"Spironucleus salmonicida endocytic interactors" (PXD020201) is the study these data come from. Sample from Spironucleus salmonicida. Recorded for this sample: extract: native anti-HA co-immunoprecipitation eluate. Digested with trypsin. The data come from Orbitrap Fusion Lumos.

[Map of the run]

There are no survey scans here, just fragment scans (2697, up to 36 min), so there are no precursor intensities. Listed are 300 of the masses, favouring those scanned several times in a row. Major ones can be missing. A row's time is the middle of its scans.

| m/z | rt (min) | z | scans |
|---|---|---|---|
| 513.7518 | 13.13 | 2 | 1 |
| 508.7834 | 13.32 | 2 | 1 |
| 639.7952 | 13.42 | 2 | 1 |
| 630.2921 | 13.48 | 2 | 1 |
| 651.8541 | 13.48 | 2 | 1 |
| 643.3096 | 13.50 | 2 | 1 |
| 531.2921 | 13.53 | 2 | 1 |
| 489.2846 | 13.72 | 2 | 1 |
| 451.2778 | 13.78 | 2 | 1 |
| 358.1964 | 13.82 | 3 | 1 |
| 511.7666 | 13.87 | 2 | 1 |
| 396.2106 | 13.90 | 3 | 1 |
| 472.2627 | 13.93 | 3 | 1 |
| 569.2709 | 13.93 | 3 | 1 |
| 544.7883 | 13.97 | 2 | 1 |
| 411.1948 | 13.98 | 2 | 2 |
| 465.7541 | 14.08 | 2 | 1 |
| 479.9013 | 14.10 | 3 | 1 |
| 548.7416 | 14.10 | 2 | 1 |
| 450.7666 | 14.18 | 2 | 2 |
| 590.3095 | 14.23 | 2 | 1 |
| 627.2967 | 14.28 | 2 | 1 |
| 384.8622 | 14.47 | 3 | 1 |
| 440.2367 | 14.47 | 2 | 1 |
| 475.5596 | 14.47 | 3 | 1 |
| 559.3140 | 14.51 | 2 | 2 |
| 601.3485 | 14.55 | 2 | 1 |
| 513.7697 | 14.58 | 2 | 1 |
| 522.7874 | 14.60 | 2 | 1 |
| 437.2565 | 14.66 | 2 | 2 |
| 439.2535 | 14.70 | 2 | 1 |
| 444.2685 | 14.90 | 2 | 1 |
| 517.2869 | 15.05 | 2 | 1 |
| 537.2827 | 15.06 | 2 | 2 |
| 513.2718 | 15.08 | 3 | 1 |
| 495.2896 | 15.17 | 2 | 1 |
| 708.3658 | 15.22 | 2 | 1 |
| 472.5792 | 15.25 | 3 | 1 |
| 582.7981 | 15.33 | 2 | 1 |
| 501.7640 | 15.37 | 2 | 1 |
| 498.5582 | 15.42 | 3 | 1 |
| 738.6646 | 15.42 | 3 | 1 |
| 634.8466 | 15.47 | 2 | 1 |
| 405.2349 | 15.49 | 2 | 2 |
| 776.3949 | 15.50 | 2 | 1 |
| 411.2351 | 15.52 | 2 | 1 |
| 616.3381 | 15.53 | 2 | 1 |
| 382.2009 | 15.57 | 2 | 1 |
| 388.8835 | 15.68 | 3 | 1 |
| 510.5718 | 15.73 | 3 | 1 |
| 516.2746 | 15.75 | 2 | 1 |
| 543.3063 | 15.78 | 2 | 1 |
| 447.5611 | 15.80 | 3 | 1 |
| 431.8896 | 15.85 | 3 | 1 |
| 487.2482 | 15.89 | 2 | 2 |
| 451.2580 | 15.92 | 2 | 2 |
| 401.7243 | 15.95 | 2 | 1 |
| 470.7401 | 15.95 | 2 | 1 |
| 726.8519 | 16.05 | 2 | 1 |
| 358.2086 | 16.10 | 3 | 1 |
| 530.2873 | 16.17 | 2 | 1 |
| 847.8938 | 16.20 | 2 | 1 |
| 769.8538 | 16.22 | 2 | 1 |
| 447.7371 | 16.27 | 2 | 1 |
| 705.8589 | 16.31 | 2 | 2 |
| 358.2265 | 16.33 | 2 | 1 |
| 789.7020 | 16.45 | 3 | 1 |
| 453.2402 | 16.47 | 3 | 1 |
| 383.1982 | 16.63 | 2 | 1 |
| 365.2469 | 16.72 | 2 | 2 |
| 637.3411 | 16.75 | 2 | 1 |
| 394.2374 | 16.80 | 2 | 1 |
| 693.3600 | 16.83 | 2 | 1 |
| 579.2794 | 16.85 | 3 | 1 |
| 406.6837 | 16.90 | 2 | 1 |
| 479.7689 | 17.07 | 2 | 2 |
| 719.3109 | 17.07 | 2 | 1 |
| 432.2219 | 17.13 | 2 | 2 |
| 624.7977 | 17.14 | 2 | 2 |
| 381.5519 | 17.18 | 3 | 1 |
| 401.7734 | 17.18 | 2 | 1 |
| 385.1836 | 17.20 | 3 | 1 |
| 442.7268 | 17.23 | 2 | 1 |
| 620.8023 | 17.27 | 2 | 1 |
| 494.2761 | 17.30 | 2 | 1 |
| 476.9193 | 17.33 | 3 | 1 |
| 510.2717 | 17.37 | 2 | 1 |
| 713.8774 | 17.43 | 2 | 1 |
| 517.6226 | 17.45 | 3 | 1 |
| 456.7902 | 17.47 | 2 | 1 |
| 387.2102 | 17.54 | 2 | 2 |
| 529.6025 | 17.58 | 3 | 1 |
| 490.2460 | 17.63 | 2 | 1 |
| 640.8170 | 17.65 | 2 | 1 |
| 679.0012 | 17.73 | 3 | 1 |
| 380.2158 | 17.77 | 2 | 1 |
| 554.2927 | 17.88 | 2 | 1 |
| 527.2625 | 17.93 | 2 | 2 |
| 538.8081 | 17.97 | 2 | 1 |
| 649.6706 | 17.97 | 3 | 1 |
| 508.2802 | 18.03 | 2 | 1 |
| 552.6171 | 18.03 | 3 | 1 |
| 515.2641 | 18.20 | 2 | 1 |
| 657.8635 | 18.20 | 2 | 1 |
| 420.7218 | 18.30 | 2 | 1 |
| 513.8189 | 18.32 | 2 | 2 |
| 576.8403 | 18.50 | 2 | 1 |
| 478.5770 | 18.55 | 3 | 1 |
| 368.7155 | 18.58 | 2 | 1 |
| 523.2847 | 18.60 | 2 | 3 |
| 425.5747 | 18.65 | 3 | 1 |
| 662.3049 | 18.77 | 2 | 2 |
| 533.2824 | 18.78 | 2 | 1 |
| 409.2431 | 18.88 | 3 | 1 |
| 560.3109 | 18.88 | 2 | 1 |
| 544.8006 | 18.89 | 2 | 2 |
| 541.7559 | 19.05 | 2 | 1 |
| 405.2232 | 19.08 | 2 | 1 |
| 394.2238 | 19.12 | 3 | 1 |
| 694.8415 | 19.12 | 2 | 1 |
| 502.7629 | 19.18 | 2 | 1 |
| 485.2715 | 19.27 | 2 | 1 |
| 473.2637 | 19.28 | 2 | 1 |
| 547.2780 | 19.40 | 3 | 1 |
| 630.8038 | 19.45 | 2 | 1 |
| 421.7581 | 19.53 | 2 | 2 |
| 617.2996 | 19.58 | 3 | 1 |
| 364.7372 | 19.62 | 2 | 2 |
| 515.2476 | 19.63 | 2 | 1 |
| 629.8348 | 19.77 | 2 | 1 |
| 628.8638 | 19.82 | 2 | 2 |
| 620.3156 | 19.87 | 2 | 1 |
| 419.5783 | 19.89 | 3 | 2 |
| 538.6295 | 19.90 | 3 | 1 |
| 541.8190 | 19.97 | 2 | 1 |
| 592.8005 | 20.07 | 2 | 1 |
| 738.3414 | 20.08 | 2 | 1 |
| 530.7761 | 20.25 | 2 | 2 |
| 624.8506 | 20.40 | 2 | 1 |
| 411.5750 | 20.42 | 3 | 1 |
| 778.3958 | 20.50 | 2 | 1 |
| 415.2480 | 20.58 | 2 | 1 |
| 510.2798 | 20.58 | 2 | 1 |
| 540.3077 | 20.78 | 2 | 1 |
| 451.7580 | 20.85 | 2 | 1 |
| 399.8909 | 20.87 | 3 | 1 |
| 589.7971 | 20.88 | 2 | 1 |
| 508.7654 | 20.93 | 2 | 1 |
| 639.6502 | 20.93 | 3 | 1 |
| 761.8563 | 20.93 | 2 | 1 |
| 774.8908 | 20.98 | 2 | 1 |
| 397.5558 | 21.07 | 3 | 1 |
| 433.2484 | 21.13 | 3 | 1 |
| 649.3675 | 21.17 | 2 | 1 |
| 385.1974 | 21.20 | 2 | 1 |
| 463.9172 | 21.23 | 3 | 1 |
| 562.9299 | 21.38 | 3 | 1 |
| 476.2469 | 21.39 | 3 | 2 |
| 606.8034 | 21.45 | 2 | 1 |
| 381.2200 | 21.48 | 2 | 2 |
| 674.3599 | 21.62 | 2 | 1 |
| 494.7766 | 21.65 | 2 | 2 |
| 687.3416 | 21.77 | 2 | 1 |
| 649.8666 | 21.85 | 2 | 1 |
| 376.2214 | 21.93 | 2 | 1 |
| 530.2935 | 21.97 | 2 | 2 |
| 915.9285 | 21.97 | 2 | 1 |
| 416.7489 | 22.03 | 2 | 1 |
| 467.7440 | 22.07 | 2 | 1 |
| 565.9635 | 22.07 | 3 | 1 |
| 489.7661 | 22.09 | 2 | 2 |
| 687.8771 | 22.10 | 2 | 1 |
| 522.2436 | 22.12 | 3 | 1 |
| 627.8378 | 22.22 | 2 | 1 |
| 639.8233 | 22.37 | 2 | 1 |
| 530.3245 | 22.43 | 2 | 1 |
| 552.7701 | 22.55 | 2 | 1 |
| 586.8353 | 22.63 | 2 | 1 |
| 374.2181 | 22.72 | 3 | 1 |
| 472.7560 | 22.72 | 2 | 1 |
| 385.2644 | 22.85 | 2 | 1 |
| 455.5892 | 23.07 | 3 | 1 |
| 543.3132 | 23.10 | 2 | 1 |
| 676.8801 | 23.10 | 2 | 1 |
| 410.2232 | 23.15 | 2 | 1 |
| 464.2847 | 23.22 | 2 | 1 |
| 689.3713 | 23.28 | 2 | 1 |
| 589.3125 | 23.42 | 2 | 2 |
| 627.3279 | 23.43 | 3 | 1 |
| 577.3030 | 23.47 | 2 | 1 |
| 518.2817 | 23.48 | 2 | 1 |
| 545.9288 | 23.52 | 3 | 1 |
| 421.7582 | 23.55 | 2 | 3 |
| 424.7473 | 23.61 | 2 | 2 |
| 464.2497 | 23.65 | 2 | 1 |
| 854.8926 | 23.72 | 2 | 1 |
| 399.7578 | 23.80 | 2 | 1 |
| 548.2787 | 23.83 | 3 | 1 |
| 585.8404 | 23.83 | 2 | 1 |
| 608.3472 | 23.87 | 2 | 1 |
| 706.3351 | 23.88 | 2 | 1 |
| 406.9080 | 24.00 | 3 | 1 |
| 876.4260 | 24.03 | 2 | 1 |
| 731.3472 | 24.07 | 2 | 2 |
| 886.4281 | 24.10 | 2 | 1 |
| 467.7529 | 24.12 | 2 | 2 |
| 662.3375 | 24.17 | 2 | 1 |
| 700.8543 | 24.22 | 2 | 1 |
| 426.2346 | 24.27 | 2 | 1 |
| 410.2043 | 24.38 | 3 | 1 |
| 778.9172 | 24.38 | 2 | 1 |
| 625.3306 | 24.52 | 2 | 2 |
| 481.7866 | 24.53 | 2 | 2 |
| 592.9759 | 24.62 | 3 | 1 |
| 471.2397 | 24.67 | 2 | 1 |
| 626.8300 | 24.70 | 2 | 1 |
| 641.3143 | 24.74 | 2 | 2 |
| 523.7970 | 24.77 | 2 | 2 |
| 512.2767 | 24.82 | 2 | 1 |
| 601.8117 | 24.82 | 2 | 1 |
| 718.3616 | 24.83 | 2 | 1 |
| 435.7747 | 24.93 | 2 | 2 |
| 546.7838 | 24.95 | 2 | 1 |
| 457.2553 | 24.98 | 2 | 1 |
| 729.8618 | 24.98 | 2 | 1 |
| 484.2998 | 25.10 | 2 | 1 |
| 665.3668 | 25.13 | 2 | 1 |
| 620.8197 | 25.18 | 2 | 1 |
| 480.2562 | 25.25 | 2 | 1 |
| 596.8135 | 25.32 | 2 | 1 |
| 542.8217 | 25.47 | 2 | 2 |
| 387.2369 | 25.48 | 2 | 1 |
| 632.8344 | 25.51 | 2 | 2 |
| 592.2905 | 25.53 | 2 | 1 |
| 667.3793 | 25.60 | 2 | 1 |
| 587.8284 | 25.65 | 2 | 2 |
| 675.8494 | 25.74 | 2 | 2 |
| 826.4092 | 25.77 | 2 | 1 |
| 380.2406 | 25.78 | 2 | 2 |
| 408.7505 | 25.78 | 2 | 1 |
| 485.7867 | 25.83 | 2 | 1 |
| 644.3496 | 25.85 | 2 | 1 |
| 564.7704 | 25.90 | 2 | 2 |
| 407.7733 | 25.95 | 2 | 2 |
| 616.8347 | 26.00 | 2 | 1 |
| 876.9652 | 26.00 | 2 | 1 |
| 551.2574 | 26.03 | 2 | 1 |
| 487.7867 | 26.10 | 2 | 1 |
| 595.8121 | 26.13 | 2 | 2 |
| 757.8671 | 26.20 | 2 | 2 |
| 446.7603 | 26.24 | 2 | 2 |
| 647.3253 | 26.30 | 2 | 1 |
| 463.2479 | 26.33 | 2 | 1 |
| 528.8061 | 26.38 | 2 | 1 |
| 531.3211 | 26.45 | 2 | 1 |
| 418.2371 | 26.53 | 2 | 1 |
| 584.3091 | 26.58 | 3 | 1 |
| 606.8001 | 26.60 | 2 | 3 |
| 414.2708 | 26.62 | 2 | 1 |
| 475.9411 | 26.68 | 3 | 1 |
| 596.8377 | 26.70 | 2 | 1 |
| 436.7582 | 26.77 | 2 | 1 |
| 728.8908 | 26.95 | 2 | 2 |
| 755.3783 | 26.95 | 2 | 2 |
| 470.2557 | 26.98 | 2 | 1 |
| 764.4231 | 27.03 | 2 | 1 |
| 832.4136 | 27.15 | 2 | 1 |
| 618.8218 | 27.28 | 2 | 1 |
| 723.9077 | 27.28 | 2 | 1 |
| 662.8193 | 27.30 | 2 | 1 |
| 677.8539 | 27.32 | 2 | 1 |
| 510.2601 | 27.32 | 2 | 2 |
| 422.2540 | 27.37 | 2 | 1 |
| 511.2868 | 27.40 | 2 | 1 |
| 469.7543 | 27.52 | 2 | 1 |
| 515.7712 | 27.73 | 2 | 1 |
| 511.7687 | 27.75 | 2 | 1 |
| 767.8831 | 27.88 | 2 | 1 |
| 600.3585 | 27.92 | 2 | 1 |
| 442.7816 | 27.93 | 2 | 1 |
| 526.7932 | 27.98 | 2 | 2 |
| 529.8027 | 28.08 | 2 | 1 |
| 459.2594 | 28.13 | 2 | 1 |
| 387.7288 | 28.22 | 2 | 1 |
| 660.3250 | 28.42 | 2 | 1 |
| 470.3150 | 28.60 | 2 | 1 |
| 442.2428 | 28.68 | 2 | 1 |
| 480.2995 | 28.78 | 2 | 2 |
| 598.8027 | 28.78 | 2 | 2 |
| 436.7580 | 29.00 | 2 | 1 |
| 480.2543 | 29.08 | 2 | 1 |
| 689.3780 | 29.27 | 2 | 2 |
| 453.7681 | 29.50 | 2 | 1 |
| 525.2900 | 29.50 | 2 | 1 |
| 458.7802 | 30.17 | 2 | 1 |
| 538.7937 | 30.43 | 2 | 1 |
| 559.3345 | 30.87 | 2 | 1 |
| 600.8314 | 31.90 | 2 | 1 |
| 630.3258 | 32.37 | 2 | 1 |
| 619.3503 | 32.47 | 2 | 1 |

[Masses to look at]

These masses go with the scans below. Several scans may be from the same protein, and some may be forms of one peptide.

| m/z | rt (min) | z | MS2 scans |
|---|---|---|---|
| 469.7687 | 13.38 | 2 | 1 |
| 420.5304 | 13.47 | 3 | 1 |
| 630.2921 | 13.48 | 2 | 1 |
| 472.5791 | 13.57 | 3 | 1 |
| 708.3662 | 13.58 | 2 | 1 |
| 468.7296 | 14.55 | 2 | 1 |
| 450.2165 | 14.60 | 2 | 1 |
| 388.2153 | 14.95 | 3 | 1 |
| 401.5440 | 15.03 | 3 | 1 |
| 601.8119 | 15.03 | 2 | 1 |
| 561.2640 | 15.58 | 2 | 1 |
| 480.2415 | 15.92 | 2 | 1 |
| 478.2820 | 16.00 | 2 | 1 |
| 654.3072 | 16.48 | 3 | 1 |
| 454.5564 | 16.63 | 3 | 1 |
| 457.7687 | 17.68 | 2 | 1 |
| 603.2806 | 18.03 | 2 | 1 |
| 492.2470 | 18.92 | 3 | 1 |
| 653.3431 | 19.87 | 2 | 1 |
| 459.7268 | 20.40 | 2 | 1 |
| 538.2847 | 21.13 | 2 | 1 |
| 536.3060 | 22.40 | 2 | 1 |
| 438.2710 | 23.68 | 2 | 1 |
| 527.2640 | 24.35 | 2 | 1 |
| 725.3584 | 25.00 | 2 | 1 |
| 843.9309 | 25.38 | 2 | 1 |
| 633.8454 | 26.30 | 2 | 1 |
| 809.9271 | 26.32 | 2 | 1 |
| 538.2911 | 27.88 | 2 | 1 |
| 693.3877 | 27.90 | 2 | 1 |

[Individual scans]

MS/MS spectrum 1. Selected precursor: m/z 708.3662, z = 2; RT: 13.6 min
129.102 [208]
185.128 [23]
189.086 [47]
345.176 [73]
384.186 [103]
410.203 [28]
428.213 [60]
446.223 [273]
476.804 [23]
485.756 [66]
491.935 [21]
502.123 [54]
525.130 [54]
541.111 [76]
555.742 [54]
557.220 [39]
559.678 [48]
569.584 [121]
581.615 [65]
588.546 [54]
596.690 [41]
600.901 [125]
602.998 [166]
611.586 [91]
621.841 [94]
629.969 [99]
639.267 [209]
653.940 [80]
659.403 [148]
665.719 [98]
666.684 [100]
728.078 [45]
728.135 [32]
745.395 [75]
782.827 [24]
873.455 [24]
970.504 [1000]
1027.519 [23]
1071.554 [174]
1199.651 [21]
Assignments: 745.395 = y6; 873.455 = y7 +Q; 970.504 = y8 +P; 485.756 = y8^2+; 1071.554 = y9 +T; 1199.651 = y10 +K; 345.176 = b3 +SEK; 446.223 = b4 +T; 428.213 = b4-H2O; 384.186 = b7-H2O^2+; 189.086 = a2
Plausible peptides:
  SEKTPQNLQQSR - 90%

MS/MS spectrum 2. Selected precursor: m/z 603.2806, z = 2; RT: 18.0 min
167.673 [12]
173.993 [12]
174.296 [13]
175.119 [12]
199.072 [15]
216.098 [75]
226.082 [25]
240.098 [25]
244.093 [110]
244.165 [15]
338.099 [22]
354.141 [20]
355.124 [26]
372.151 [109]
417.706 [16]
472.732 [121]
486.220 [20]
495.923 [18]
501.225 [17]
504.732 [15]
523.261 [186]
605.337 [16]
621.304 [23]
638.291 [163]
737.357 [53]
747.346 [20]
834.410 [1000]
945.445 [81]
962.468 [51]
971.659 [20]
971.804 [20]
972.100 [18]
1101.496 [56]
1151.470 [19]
Assignments: 175.119 = y1 +R; 523.261 = y4 +SFN; 638.291 = y5 +D; 737.357 = y6 +V; 834.410 = y7 +P; 417.706 = y7^2+; 962.468 = y8 +Q; 244.093 = b2 +NE; 372.151 = b3 +Q; 945.445 = y8-NH3; 472.732 = y8-H2O^2+; 226.082 = b2-H2O; 354.141 = b3-H2O; 355.124 = b3-NH3; 216.098 = a2
Plausible peptides:
  NEQPVDSFNR - 99%

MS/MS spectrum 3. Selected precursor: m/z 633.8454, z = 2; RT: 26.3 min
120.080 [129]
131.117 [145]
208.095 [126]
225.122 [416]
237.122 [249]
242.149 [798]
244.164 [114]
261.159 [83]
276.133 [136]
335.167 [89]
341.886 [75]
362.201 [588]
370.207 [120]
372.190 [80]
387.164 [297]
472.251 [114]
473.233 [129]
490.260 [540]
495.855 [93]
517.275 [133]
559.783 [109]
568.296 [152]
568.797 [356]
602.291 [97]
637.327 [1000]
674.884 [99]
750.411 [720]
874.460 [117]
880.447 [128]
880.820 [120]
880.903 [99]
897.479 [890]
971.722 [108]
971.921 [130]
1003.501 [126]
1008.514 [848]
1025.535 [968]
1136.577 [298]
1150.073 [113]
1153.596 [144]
Assignments: 362.201 = y3 +SQK; 490.260 = y4 +Q; 637.327 = y5 +F; 750.411 = y6 +L; 897.479 = y7 +F; 1025.535 = y8 +Q; 1153.596 = y9 +Q; 242.149 = b2 +IQ; 370.207 = b3 +Q; 517.275 = b4 +F; 472.251 = y4-H2O; 473.233 = y4-NH3; 880.447 = y7-NH3; 1008.514 = y8-NH3; 1136.577 = y9-NH3; 568.296 = y9-H2O^2+; 225.122 = b2-NH3; 261.159 = internal-FL; 276.133 = internal-QF; 120.080 = Imm-F
Plausible peptides:
  IQQFLFQSQK - 99%

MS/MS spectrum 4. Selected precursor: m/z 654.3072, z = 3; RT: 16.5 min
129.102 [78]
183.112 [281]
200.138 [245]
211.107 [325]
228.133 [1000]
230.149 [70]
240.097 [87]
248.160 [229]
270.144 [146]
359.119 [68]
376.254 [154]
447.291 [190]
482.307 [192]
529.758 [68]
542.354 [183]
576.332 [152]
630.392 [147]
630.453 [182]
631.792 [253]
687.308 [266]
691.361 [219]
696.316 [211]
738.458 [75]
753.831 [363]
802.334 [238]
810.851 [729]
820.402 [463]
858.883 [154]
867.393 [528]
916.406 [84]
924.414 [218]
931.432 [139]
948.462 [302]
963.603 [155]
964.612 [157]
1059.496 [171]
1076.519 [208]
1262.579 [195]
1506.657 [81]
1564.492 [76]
Assignments: 248.160 = y2 +TK; 376.254 = y3 +K; 447.291 = y4 +A; 576.332 = y5 +E; 691.361 = y6 +D; 820.402 = y7 +E; 948.462 = y8 +Q; 1076.519 = y9 +Q; 1262.579 = y11 +GE; 631.792 = y11^2+; 696.316 = y12^2+ +E; 1506.657 = y13 +D; 753.831 = y13^2+; 810.851 = y14^2+ +N; 867.393 = y15^2+ +I; 924.414 = y16^2+ +N; 228.133 = b2 +LN; 129.102 = y1-H2O; 230.149 = y2-H2O; 931.432 = y8-NH3; 1059.496 = y9-NH3; 529.758 = y9-H2O^2+; 687.308 = y12-H2O^2+; 802.334 = y14-NH3^2+; 858.883 = y15-NH3^2+; 211.107 = b2-NH3; 200.138 = a2; 359.119 = internal-NDE
Plausible peptides:
  LNINDEGEQQEDEAKTK - 99%

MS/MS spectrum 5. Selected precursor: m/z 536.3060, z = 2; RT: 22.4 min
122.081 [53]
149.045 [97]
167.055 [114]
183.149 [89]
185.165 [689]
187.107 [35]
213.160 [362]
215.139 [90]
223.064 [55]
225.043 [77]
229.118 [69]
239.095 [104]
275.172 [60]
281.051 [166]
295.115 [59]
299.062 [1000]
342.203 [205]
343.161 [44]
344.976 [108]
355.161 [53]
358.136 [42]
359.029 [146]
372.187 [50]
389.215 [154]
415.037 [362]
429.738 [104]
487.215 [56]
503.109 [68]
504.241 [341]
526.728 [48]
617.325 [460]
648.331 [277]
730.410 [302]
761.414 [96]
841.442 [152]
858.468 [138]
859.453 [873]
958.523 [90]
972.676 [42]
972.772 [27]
Assignments: 275.172 = y2 +QK; 389.215 = y3 +N; 504.241 = y4 +D; 617.325 = y5 +I; 730.410 = y6 +I; 859.453 = y7 +E; 958.523 = y8 +V; 213.160 = b2 +LV; 342.203 = b3 +E; 372.187 = y3-NH3; 487.215 = y4-NH3; 841.442 = y7-H2O; 185.165 = a2; 229.118 = internal-VE; 343.161 = internal-IDN; 358.136 = internal-DNQ
Plausible peptides:
  LVEIIDNQK - 99%

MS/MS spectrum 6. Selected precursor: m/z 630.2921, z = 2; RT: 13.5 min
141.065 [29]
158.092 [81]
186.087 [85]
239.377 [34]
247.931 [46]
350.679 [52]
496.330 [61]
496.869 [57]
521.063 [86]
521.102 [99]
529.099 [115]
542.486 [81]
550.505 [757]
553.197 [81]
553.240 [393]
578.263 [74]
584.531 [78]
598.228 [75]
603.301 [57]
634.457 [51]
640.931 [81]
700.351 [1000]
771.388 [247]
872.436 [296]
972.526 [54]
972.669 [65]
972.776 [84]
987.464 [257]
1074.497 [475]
Assignments: 603.301 = y4; 700.351 = y5 +P; 350.679 = y5^2+; 771.388 = y6 +A; 872.436 = y7 +T; 987.464 = y8 +D; 1074.497 = y9 +S; 186.087 = b2 +NA; 158.092 = a2
Plausible peptides:
  NASDTAPYHQR - 99%

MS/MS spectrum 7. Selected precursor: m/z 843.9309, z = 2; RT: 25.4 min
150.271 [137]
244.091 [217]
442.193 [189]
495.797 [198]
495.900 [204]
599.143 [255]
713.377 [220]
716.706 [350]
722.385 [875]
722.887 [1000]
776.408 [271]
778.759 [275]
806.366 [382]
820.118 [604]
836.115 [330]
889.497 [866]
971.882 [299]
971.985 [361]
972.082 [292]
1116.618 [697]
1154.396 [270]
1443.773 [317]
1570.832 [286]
Assignments: 776.408 = y7; 889.497 = y8 +I; 1116.618 = y10 +NI; 1443.773 = y13 +PTE; 722.385 = y13^2+; 244.091 = b2 +DQ; 442.193 = b4 +PT; 713.377 = y13-H2O^2+; 722.887 = y13^2+ isotope
Plausible peptides:
  DQPTENIIQDTSVVK - 90%

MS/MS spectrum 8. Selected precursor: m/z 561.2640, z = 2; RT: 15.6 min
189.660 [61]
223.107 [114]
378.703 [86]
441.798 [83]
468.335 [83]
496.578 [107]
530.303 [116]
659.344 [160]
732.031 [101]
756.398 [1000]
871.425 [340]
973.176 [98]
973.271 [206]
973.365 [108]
Assignments: 530.303 = y4; 659.344 = y5 +E; 756.398 = y6 +P; 378.703 = y6^2+; 871.425 = y7 +D; 223.107 = a2
Plausible peptides:
  SYDPEVQQR - 99%

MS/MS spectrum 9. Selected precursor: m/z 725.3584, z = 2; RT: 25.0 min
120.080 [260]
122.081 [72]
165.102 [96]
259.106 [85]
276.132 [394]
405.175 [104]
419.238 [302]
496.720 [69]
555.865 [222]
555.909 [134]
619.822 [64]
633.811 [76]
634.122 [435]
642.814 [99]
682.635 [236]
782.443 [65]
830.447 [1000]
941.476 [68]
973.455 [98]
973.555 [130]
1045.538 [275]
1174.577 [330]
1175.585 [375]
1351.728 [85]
Assignments: 419.238 = y3 +PFR; 830.447 = y7; 1045.538 = y9 +SQ; 1174.577 = y10 +E; 276.132 = b2 +FQ; 405.175 = b3 +E; 941.476 = y8-NH3; 642.814 = y11-H2O^2+; 259.106 = b2-NH3; 120.080 = Imm-F; 1175.585 = y10 isotope
Plausible peptides:
  FQESQPNSLPFR - 90%

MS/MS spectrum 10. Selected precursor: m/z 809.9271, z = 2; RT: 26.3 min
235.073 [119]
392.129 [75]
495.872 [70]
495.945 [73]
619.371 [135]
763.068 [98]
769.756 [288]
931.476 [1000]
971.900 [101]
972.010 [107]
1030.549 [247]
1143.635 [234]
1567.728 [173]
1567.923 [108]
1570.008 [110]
Assignments: 931.476 = y9; 1030.549 = y10 +V; 1143.635 = y11 +L; 235.073 = b2 +SM(+15.99)
Plausible peptides:
  SM(+15.99)LQLVPGNLTSSQK - 90%

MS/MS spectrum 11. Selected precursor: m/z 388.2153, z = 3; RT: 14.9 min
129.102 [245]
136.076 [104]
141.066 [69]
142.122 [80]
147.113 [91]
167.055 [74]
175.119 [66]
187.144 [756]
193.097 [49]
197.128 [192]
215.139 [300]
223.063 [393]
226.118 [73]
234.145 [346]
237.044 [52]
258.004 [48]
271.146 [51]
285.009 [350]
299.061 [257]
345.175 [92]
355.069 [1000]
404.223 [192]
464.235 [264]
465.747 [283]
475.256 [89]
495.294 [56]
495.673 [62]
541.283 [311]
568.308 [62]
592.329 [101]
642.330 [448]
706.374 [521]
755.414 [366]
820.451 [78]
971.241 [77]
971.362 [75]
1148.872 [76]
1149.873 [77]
Assignments: 147.113 = y1 +K; 234.145 = y2 +S; 464.235 = y4 +TE; 592.329 = y5 +K; 706.374 = y6 +N; 215.139 = b2 +TI; 129.102 = y1-H2O; 345.175 = y3-H2O; 465.747 = y8-H2O^2+; 197.128 = b2-H2O; 187.144 = a2
Plausible peptides:
  TIEINKTESK - 99%

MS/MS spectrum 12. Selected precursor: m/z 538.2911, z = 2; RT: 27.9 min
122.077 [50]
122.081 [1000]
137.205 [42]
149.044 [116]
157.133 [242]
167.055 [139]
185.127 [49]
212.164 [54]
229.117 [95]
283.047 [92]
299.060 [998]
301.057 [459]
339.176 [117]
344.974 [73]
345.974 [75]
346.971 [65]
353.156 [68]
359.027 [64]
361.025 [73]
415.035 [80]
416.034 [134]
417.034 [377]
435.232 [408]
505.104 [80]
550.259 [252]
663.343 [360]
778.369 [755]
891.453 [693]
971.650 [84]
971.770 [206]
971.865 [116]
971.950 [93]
Assignments: 435.232 = y3 +YPR; 550.259 = y4 +D; 663.343 = y5 +L; 778.369 = y6 +D; 891.453 = y7 +I; 185.127 = b2 +AI; 157.133 = a2
Plausible peptides:
  AIIDLDYPR - 99%

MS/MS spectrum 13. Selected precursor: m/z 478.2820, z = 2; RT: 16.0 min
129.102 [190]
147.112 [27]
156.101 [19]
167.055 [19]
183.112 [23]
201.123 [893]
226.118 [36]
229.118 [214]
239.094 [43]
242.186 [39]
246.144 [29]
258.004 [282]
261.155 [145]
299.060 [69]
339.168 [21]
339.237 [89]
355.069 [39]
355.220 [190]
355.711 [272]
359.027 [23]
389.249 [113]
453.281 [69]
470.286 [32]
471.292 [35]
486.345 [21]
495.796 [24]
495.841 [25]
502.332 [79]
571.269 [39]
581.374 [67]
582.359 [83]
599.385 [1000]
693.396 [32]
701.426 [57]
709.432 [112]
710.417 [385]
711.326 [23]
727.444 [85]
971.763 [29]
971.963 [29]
Assignments: 147.112 = y1 +K; 261.155 = y2 +N; 389.249 = y3 +K; 502.332 = y4 +L; 599.385 = y5 +P; 727.444 = y6 +Q; 229.118 = b2 +DI; 129.102 = y1-H2O; 582.359 = y5-NH3; 710.417 = y6-NH3; 355.711 = y6-NH3^2+; 339.168 = b3-H2O; 201.123 = a2; 226.118 = internal-QP; 242.186 = internal-LK; 339.237 = internal-PLK; 453.281 = internal-PLKN
Plausible peptides:
  DIQPLKNK - 99%

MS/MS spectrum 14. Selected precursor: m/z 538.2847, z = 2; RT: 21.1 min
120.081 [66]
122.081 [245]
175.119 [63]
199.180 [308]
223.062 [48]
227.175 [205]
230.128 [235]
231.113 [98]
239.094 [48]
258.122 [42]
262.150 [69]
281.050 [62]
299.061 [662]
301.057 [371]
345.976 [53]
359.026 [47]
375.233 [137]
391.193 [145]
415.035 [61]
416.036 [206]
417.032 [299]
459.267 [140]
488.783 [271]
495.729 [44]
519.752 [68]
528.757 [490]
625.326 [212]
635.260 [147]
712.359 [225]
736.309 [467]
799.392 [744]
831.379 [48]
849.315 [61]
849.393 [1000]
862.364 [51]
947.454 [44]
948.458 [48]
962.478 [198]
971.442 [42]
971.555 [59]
Assignments: 175.119 = y1 +R; 391.193 = y3 +SE; 635.260 = y5 +ED; 736.309 = y6 +T; 849.393 = y7 +L; 962.478 = y8 +L; 227.175 = b2 +IL; 831.379 = y7-H2O; 199.180 = a2
Plausible peptides:
  ILLTEDSER - 99%
Apparently also in the isolation window: QFSSSYLSR, 2+, precursor 537.76. Ions: 262.150 = y2; 375.233 = y3; 625.326 = y5; 712.359 = y6; 799.392 = y7

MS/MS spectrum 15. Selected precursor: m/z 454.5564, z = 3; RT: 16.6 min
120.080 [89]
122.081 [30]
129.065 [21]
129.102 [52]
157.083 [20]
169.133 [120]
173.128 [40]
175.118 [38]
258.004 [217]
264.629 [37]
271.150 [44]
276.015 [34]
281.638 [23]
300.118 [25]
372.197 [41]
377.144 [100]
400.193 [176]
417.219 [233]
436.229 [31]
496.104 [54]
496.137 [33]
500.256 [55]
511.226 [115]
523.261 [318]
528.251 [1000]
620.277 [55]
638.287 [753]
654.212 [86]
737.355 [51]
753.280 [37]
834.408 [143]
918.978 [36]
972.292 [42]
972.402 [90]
Compared with scan 2, the neutral mass is about 156.10 Da heavier. Recurring here: scan 2's y1, y4, y5, y6 and y7. Shifted by that mass: that scan's b2 to 400.193 (b3 here), b3 to 528.251 (b4 here).
Assignments: 175.118 = y1 +R; 436.229 = y3 +FN; 523.261 = y4 +S; 638.287 = y5 +D; 737.355 = y6 +V; 834.408 = y7 +P; 271.150 = b2 +RN; 400.193 = b3 +E; 528.251 = b4 +Q; 264.629 = b4^2+; 620.277 = y5-H2O; 511.226 = b4-NH3; 372.197 = a3; 500.256 = a4; 120.080 = Imm-F
Plausible peptides:
  RNEQPVDSFNR - 99%

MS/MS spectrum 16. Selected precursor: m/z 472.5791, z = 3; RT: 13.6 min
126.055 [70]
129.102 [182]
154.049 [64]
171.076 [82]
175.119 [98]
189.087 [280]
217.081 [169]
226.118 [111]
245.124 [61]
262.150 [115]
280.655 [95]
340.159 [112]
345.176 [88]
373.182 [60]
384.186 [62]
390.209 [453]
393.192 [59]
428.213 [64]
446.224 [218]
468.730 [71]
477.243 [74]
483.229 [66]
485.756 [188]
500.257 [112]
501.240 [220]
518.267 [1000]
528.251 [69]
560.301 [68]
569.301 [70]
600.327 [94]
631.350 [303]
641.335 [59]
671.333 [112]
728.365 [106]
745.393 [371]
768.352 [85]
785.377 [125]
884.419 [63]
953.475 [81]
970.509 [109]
The same neutral mass as scan 1, in a different charge state and at about the same time. Shared peaks include scan 1's b3, b4, y6, y8 and y8^2+.
Assignments: 175.119 = y1 +R; 262.150 = y2 +S; 390.209 = y3 +Q; 518.267 = y4 +Q; 631.350 = y5 +L; 745.393 = y6 +N; 970.509 = y8 +PQ; 485.756 = y8^2+; 600.327 = y10^2+ +KT; 217.081 = b2 +SE; 345.176 = b3 +K; 446.224 = b4 +T; 671.333 = b6 +PQ; 785.377 = b7 +N; 393.192 = b7^2+; 245.124 = y2-NH3; 373.182 = y3-NH3; 500.257 = y4-H2O; 501.240 = y4-NH3; 728.365 = y6-NH3; 953.475 = y8-NH3; 477.243 = y8-NH3^2+; 428.213 = b4-H2O; 768.352 = b7-NH3; 384.186 = b7-H2O^2+; 189.087 = a2; 226.118 = internal-PQ; 340.159 = internal-PQN
Plausible peptides:
  SEKTPQNLQQSR - 99%

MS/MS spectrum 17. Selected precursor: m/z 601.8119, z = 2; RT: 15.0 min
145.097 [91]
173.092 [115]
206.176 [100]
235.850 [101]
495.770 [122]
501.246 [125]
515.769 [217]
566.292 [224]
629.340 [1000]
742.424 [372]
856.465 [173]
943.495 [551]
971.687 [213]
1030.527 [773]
Assignments: 629.340 = y4; 742.424 = y5 +I; 856.465 = y6 +N; 943.495 = y7 +S; 1030.527 = y8 +S; 515.769 = y8^2+; 566.292 = y9^2+ +T; 173.092 = b2 +AT; 145.097 = a2
Plausible peptides:
  ATSSNIYYRK - 99%

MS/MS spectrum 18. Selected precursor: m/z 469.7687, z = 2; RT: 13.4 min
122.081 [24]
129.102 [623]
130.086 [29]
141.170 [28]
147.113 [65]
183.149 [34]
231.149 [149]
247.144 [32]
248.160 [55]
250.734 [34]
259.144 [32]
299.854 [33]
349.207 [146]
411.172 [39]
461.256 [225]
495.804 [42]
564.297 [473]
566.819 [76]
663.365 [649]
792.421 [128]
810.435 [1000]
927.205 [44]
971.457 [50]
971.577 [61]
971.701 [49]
Assignments: 147.113 = y1 +K; 248.160 = y2 +T; 349.207 = y3 +T; 564.297 = y5 +SQ; 663.365 = y6 +V; 810.435 = y7 +F; 792.421 = b7; 129.102 = y1-H2O; 130.086 = y1-NH3; 259.144 = b2-NH3; 461.256 = parent-NH3^2+; 247.144 = internal-FV
Plausible peptides:
  KFVSQTTK - 99%

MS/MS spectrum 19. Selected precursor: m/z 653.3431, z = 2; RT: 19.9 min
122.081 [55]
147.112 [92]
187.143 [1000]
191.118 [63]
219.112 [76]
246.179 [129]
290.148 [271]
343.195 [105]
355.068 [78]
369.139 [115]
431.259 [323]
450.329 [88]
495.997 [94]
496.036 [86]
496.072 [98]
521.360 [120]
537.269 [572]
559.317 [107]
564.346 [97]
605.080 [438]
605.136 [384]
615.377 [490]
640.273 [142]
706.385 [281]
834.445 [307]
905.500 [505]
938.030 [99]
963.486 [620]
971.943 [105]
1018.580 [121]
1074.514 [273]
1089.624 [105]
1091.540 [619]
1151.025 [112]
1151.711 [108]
Assignments: 147.112 = y1 +K; 246.179 = y2 +V; 431.259 = y4 +GQ; 559.317 = y5 +Q; 706.385 = y6 +F; 834.445 = y7 +Q; 963.486 = y8 +E; 1091.540 = y9 +Q; 343.195 = b3 +TIQ; 1074.514 = y9-NH3; 537.269 = y9-H2O^2+; 187.143 = a2
Plausible peptides:
  TIQEQFQGQVK - 99%

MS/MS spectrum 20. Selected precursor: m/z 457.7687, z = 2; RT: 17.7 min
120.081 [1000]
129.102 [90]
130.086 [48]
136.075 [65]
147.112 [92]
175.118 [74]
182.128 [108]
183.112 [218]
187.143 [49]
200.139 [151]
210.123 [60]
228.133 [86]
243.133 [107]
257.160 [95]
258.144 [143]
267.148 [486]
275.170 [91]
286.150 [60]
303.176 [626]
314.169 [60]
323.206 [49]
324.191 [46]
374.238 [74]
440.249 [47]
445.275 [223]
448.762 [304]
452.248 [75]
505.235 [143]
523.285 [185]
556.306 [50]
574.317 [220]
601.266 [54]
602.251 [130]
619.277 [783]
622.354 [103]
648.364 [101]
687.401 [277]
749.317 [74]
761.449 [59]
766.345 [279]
Assignments: 147.112 = y1 +K; 275.170 = y2 +Q; 374.238 = y3 +V; 445.275 = y4 +A; 574.317 = y5 +E; 687.401 = y6 +L; 228.133 = b2 +QV; 129.102 = y1-H2O; 130.086 = y1-NH3; 257.160 = y2-H2O; 258.144 = y2-NH3; 556.306 = y5-H2O; 210.123 = b2-H2O; 323.206 = b3-H2O; 324.191 = b3-NH3; 452.248 = b4-H2O; 523.285 = b5-H2O; 622.354 = b6-H2O; 200.139 = a2; 448.762 = parent-H2O^2+; 314.169 = internal-LEA
Plausible peptides:
  QVLEAVQK - 99%

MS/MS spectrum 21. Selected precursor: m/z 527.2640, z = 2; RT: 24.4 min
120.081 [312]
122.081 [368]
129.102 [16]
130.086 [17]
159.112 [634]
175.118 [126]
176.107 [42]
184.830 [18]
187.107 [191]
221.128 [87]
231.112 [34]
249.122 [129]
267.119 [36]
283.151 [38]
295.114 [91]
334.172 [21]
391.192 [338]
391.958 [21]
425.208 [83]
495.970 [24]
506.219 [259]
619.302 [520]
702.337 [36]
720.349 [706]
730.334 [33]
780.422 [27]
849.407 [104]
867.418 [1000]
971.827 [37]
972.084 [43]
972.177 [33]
Assignments: 175.118 = y1 +R; 391.192 = y3 +SE; 506.219 = y4 +D; 619.302 = y5 +L; 720.349 = y6 +T; 867.418 = y7 +F; 187.107 = b2 +SV; 334.172 = b3 +F; 702.337 = y6-H2O; 849.407 = y7-H2O; 425.208 = y7-H2O^2+; 159.112 = a2; 221.128 = internal-FT-CO; 231.112 = internal-FT-H2O; 249.122 = internal-FT; 120.081 = Imm-F
Plausible peptides:
  SVFTLDSER - 99%

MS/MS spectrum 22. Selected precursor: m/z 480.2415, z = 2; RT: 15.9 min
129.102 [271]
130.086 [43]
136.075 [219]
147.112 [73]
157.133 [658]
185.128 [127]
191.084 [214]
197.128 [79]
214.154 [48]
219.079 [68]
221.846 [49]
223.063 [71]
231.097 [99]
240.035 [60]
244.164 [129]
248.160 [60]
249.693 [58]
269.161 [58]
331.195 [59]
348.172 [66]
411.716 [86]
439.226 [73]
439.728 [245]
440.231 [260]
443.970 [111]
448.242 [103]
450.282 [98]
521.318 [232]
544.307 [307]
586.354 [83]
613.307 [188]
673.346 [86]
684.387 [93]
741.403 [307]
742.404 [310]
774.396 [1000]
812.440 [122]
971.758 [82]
Assignments: 147.112 = y1 +K; 450.282 = y3 +FR; 521.318 = y4 +A; 684.387 = y5 +Y; 741.403 = y6 +G; 812.440 = y7 +A; 219.079 = b2 +M(+15.99)A; 129.102 = y1-H2O; 130.086 = y1-NH3; 191.084 = a2; 448.242 = parent-CH4SO^2+; 136.075 = Imm-Y
Plausible peptides:
  M(+15.99)AGYAFRK - 99%

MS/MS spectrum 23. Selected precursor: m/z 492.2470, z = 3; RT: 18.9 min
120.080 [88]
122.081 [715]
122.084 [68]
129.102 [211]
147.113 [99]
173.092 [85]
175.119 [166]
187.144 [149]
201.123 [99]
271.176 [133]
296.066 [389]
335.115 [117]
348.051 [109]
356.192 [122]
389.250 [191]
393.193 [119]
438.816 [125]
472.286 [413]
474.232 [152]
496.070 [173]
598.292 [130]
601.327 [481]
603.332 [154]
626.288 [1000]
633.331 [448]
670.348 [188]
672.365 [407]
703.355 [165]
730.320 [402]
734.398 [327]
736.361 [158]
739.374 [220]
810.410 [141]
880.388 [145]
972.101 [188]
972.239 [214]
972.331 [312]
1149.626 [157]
Assignments: 175.119 = y1 +R; 389.250 = y3 +TI; 736.361 = y6 +AEM(+15.99); 626.288 = b6; 739.374 = b7 +I; 810.410 = b8 +A; 271.176 = y2-NH3; 472.286 = y4-CH4SO; 601.327 = y5-CH4SO; 672.365 = y6-CH4SO; 598.292 = a6
Plausible peptides:
  AGDRPEIAEM(+15.99)TIR - 90%

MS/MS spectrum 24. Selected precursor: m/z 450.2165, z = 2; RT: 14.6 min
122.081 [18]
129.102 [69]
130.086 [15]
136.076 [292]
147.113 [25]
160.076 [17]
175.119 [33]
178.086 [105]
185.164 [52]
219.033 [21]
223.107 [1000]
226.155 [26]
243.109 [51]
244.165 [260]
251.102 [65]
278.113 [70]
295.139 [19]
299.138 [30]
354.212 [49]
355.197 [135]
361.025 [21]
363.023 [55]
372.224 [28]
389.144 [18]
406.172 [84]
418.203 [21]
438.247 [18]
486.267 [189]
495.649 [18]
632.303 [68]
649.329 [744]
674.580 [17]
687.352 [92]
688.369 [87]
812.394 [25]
Assignments: 147.113 = y1 +K; 244.165 = y2 +P; 372.224 = y3 +Q; 486.267 = y4 +N; 649.329 = y5 +Y; 812.394 = y6 +Y; 251.102 = b2 +SY; 129.102 = y1-H2O; 130.086 = y1-NH3; 226.155 = y2-H2O; 354.212 = y3-H2O; 355.197 = y3-NH3; 632.303 = y5-NH3; 223.107 = a2; 243.109 = internal-NQ; 278.113 = internal-YN; 406.172 = internal-YNQ; 136.076 = Imm-Y
Plausible peptides:
  SYYNQPK - 99%

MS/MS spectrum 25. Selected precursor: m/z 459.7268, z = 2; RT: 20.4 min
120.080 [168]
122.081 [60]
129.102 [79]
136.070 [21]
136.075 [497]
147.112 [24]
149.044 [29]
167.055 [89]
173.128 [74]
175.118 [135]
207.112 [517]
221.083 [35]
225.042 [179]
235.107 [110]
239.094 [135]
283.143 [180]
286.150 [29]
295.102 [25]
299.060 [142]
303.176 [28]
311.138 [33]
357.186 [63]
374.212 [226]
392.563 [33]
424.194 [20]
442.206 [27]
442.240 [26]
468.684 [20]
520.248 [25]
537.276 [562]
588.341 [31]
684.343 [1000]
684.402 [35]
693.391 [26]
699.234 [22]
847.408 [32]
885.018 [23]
Assignments: 175.118 = y1 +R; 303.176 = y2 +Q; 374.212 = y3 +A; 537.276 = y4 +Y; 684.343 = y5 +F; 847.408 = y6 +Y; 235.107 = b2 +AY; 286.150 = y2-NH3; 357.186 = y3-NH3; 520.248 = y4-NH3; 207.112 = a2; 283.143 = internal-YF-CO; 311.138 = internal-YF; 120.080 = Imm-F; 136.075 = Imm-Y
Plausible peptides:
  AYFYAQR - 99%

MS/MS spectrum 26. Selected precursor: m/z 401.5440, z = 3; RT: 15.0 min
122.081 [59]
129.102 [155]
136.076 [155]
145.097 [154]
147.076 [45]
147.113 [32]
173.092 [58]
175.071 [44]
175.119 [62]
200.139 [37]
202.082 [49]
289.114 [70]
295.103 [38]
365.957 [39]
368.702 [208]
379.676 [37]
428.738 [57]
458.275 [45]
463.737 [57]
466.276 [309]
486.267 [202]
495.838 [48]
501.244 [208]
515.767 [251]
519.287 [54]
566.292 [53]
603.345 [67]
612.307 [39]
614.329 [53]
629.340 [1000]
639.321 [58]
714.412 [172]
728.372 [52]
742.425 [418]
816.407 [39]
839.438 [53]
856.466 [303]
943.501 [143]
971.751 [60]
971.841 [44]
Same neutral mass as scan 17, in a different charge state and at about the same time. Recurring here: that scan's b2, y4, y5, y6, y7, y8^2+ and y9^2+.
Assignments: 147.113 = y1 +K; 466.276 = y3 +YR; 629.340 = y4 +Y; 742.425 = y5 +I; 856.466 = y6 +N; 428.738 = y6^2+; 943.501 = y7 +S; 515.767 = y8^2+ +S; 566.292 = y9^2+ +T; 173.092 = b2 +AT; 129.102 = y1-H2O; 612.307 = y4-NH3; 839.438 = y6-NH3; 463.737 = y7-NH3^2+; 145.097 = a2; 147.076 = internal-SS-CO; 175.071 = internal-SS; 202.082 = internal-SN; 289.114 = internal-SSN; 136.076 = Imm-Y
Plausible peptides:
  ATSSNIYYRK - 99%

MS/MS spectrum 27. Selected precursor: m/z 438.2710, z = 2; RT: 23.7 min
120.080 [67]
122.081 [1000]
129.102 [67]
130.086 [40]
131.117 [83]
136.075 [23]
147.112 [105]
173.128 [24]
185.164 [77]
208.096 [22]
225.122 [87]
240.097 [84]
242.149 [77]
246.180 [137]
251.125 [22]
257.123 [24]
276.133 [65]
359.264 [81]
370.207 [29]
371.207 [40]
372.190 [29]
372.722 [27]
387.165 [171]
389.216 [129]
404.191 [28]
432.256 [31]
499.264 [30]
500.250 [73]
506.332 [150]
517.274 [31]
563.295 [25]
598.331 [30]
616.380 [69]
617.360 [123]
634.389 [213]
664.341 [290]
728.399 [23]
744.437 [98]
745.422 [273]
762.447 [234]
Assignments: 147.112 = y1 +K; 246.180 = y2 +V; 359.264 = y3 +L; 506.332 = y4 +F; 634.389 = y5 +Q; 762.447 = y6 +Q; 242.149 = b2 +IQ; 370.207 = b3 +Q; 517.274 = b4 +F; 129.102 = y1-H2O; 130.086 = y1-NH3; 617.360 = y5-NH3; 745.422 = y6-NH3; 225.122 = b2-NH3; 499.264 = b4-H2O; 500.250 = b4-NH3; 257.123 = internal-QQ; 276.133 = internal-QF; 389.216 = internal-QFL; 404.191 = internal-QQF; 120.080 = Imm-F
Plausible peptides:
  IQQFLVK - 99%

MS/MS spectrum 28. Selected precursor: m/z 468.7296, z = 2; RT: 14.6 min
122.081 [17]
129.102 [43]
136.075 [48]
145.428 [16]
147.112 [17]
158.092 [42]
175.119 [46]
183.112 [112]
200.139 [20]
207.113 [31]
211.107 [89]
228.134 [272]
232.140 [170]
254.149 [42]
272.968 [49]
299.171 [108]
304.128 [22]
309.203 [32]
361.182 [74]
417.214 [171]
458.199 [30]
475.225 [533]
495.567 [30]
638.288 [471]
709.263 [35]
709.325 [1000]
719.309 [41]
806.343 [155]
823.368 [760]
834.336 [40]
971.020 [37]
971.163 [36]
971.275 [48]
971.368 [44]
Assignments: 175.119 = y1 +R; 232.140 = y2 +G; 361.182 = y3 +E; 475.225 = y4 +N; 638.288 = y5 +Y; 709.325 = y6 +A; 823.368 = y7 +N; 228.134 = b2 +IN; 299.171 = b3 +A; 158.092 = y1-NH3; 458.199 = y4-NH3; 806.343 = y7-NH3; 211.107 = b2-NH3; 200.139 = a2; 136.075 = Imm-Y
Plausible peptides:
  INAYNEGR - 99%

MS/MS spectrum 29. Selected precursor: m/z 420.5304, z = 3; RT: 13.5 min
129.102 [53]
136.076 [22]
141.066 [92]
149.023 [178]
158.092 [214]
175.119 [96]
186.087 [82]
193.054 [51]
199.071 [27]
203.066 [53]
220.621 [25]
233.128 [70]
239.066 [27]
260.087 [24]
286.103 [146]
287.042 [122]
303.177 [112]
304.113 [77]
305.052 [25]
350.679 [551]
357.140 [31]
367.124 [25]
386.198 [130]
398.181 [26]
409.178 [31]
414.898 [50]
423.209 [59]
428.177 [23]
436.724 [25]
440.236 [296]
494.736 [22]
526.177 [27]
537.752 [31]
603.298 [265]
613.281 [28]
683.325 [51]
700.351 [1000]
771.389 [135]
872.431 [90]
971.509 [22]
Same neutral mass as scan 6, in a different charge state and at about the same time. The peaks in common include scan 6's b2, y4, y5, y5^2+, y6 and y7.
Assignments: 175.119 = y1 +R; 303.177 = y2 +Q; 440.236 = y3 +H; 220.621 = y3^2+; 603.298 = y4 +Y; 700.351 = y5 +P; 350.679 = y5^2+; 771.389 = y6 +A; 386.198 = y6^2+; 872.431 = y7 +T; 436.724 = y7^2+; 537.752 = y9^2+ +SD; 186.087 = b2 +NA; 423.209 = y3-NH3; 683.325 = y5-NH3; 158.092 = a2; 203.066 = internal-SD; 286.103 = internal-SDT-H2O; 304.113 = internal-SDT; 398.181 = internal-PYH; 136.076 = Imm-Y
Plausible peptides:
  NASDTAPYHQR - 99%

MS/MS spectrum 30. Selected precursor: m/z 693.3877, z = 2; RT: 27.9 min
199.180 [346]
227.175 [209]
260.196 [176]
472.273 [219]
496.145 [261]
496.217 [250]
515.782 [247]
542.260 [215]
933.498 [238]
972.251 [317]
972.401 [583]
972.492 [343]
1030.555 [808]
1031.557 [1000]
Assignments: 260.196 = y2 +IK; 472.273 = y4 +PD; 933.498 = y8; 1030.555 = y9 +P; 515.782 = y9^2+; 227.175 = b2 +LI; 199.180 = a2; 1031.557 = y9 isotope
Plausible peptides:
  LIEPYLANPDIK - 90%

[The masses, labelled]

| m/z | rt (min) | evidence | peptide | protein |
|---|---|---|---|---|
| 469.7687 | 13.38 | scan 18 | KFVSQTTK | Uncharacterized protein (V6LZ74) |
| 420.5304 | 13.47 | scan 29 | NASDTAPYHQR | Uncharacterized protein (V6LZ74) |
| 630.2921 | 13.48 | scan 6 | NASDTAPYHQR | Uncharacterized protein (V6LZ74) |
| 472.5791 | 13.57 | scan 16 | SEKTPQNLQQSR | Uncharacterized protein (V6LM02) |
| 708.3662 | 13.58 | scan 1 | SEKTPQNLQQSR | Uncharacterized protein (V6LM02) |
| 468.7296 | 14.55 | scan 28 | INAYNEGR | Uncharacterized protein (V6LZ74) |
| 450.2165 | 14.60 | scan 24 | SYYNQPK | Uncharacterized protein (V6LM02) |
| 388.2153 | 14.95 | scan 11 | TIEINKTESK | Uncharacterized protein (V6LZ74) |
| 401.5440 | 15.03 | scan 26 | ATSSNIYYRK | Uncharacterized protein (V6LZ74) |
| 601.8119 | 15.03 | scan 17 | ATSSNIYYRK | Uncharacterized protein (V6LZ74) |
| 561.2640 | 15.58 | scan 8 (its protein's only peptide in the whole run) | SYDPEVQQR | Adaptin (V6LPB8) (rests on one peptide) |
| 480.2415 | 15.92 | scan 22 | M(+15.99)AGYAFRK | Uncharacterized protein (V6LZ74) |
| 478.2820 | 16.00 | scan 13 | DIQPLKNK | Uncharacterized protein (V6LM02) |
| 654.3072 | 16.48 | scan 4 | LNINDEGEQQEDEAKTK | Uncharacterized protein (V6LZ74) |
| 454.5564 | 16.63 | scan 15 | RNEQPVDSFNR | Uncharacterized protein (A0A9P8LP56) |
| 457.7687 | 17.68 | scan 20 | QVLEAVQK | Uncharacterized protein (A0A9P8S0D0) |
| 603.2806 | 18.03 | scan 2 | NEQPVDSFNR | Uncharacterized protein (A0A9P8LP56) |
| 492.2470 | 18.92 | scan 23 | AGDRPEIAEM(+15.99)TIR | Uncharacterized protein (V6LM02) |
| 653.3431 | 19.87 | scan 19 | TIQEQFQGQVK | Uncharacterized protein (V6LY64) |
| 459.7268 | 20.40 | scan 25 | AYFYAQR | Uncharacterized protein (A0A9P8LP56) |
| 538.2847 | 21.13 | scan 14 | ILLTEDSER | Uncharacterized protein (V6LY64) |
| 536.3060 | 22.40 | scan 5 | LVEIIDNQK | Uncharacterized protein (V6LM02) |
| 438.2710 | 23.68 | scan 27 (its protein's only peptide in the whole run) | IQQFLVK | C2H2-type domain-containing protein (A0A9P8M0W3) (rests on one peptide) |
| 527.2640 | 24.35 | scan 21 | SVFTLDSER | valine--tRNA ligase (V6LLW3) |
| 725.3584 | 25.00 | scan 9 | FQESQPNSLPFR | Uncharacterized protein (A0A9P8S0D0) |
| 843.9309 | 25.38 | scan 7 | DQPTENIIQDTSVVK | Uncharacterized protein (V6LM02) |
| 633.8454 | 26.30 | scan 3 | IQQFLFQSQK | Uncharacterized protein (V6LM02) |
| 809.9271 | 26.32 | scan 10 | SM(+15.99)LQLVPGNLTSSQK | Uncharacterized protein (V6LM02) |
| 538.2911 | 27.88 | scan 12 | AIIDLDYPR | Uncharacterized protein (A0A9P8S0D0) |
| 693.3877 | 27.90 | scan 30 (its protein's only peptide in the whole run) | LIEPYLANPDIK | Uncharacterized protein (V6LEC1) (rests on one peptide) |

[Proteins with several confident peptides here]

- Scans 1, 3, 5, 7, 10, 13, 16, 23 and 24: 8 peptides of Uncharacterized protein (SS50377_14288, V6LM02). These scans cover residues 8-22, 176-183, 241-253, 286-294, 436-447, 639-648, 819-833 and 857-863 of its 961 residues.
- Scans 2, 15 and 25: 3 peptides of Uncharacterized protein (SS50377_25870, A0A9P8LP56). These scans cover residues 141-151 and 714-720 of its 816 residues.
- Scans 4, 6, 11, 17, 18, 22, 26, 28 and 29: 7 peptides of Uncharacterized protein (SS50377_10701, V6LZ74). These scans cover residues 225-235, 299-306, 311-320, 394-418, 597-604 and 913-922 of its 985 residues.
- Scans 9, 12 and 20: 3 peptides of Uncharacterized protein (SS50377_21574, A0A9P8S0D0). These scans cover residues 189-197, 266-277 and 1071-1078 of its 1814 residues.
- Scans 14 and 19: 2 peptides of Uncharacterized protein (SS50377_11269, V6LY64). These scans cover residues 212-220 and 772-782 of its 810 residues.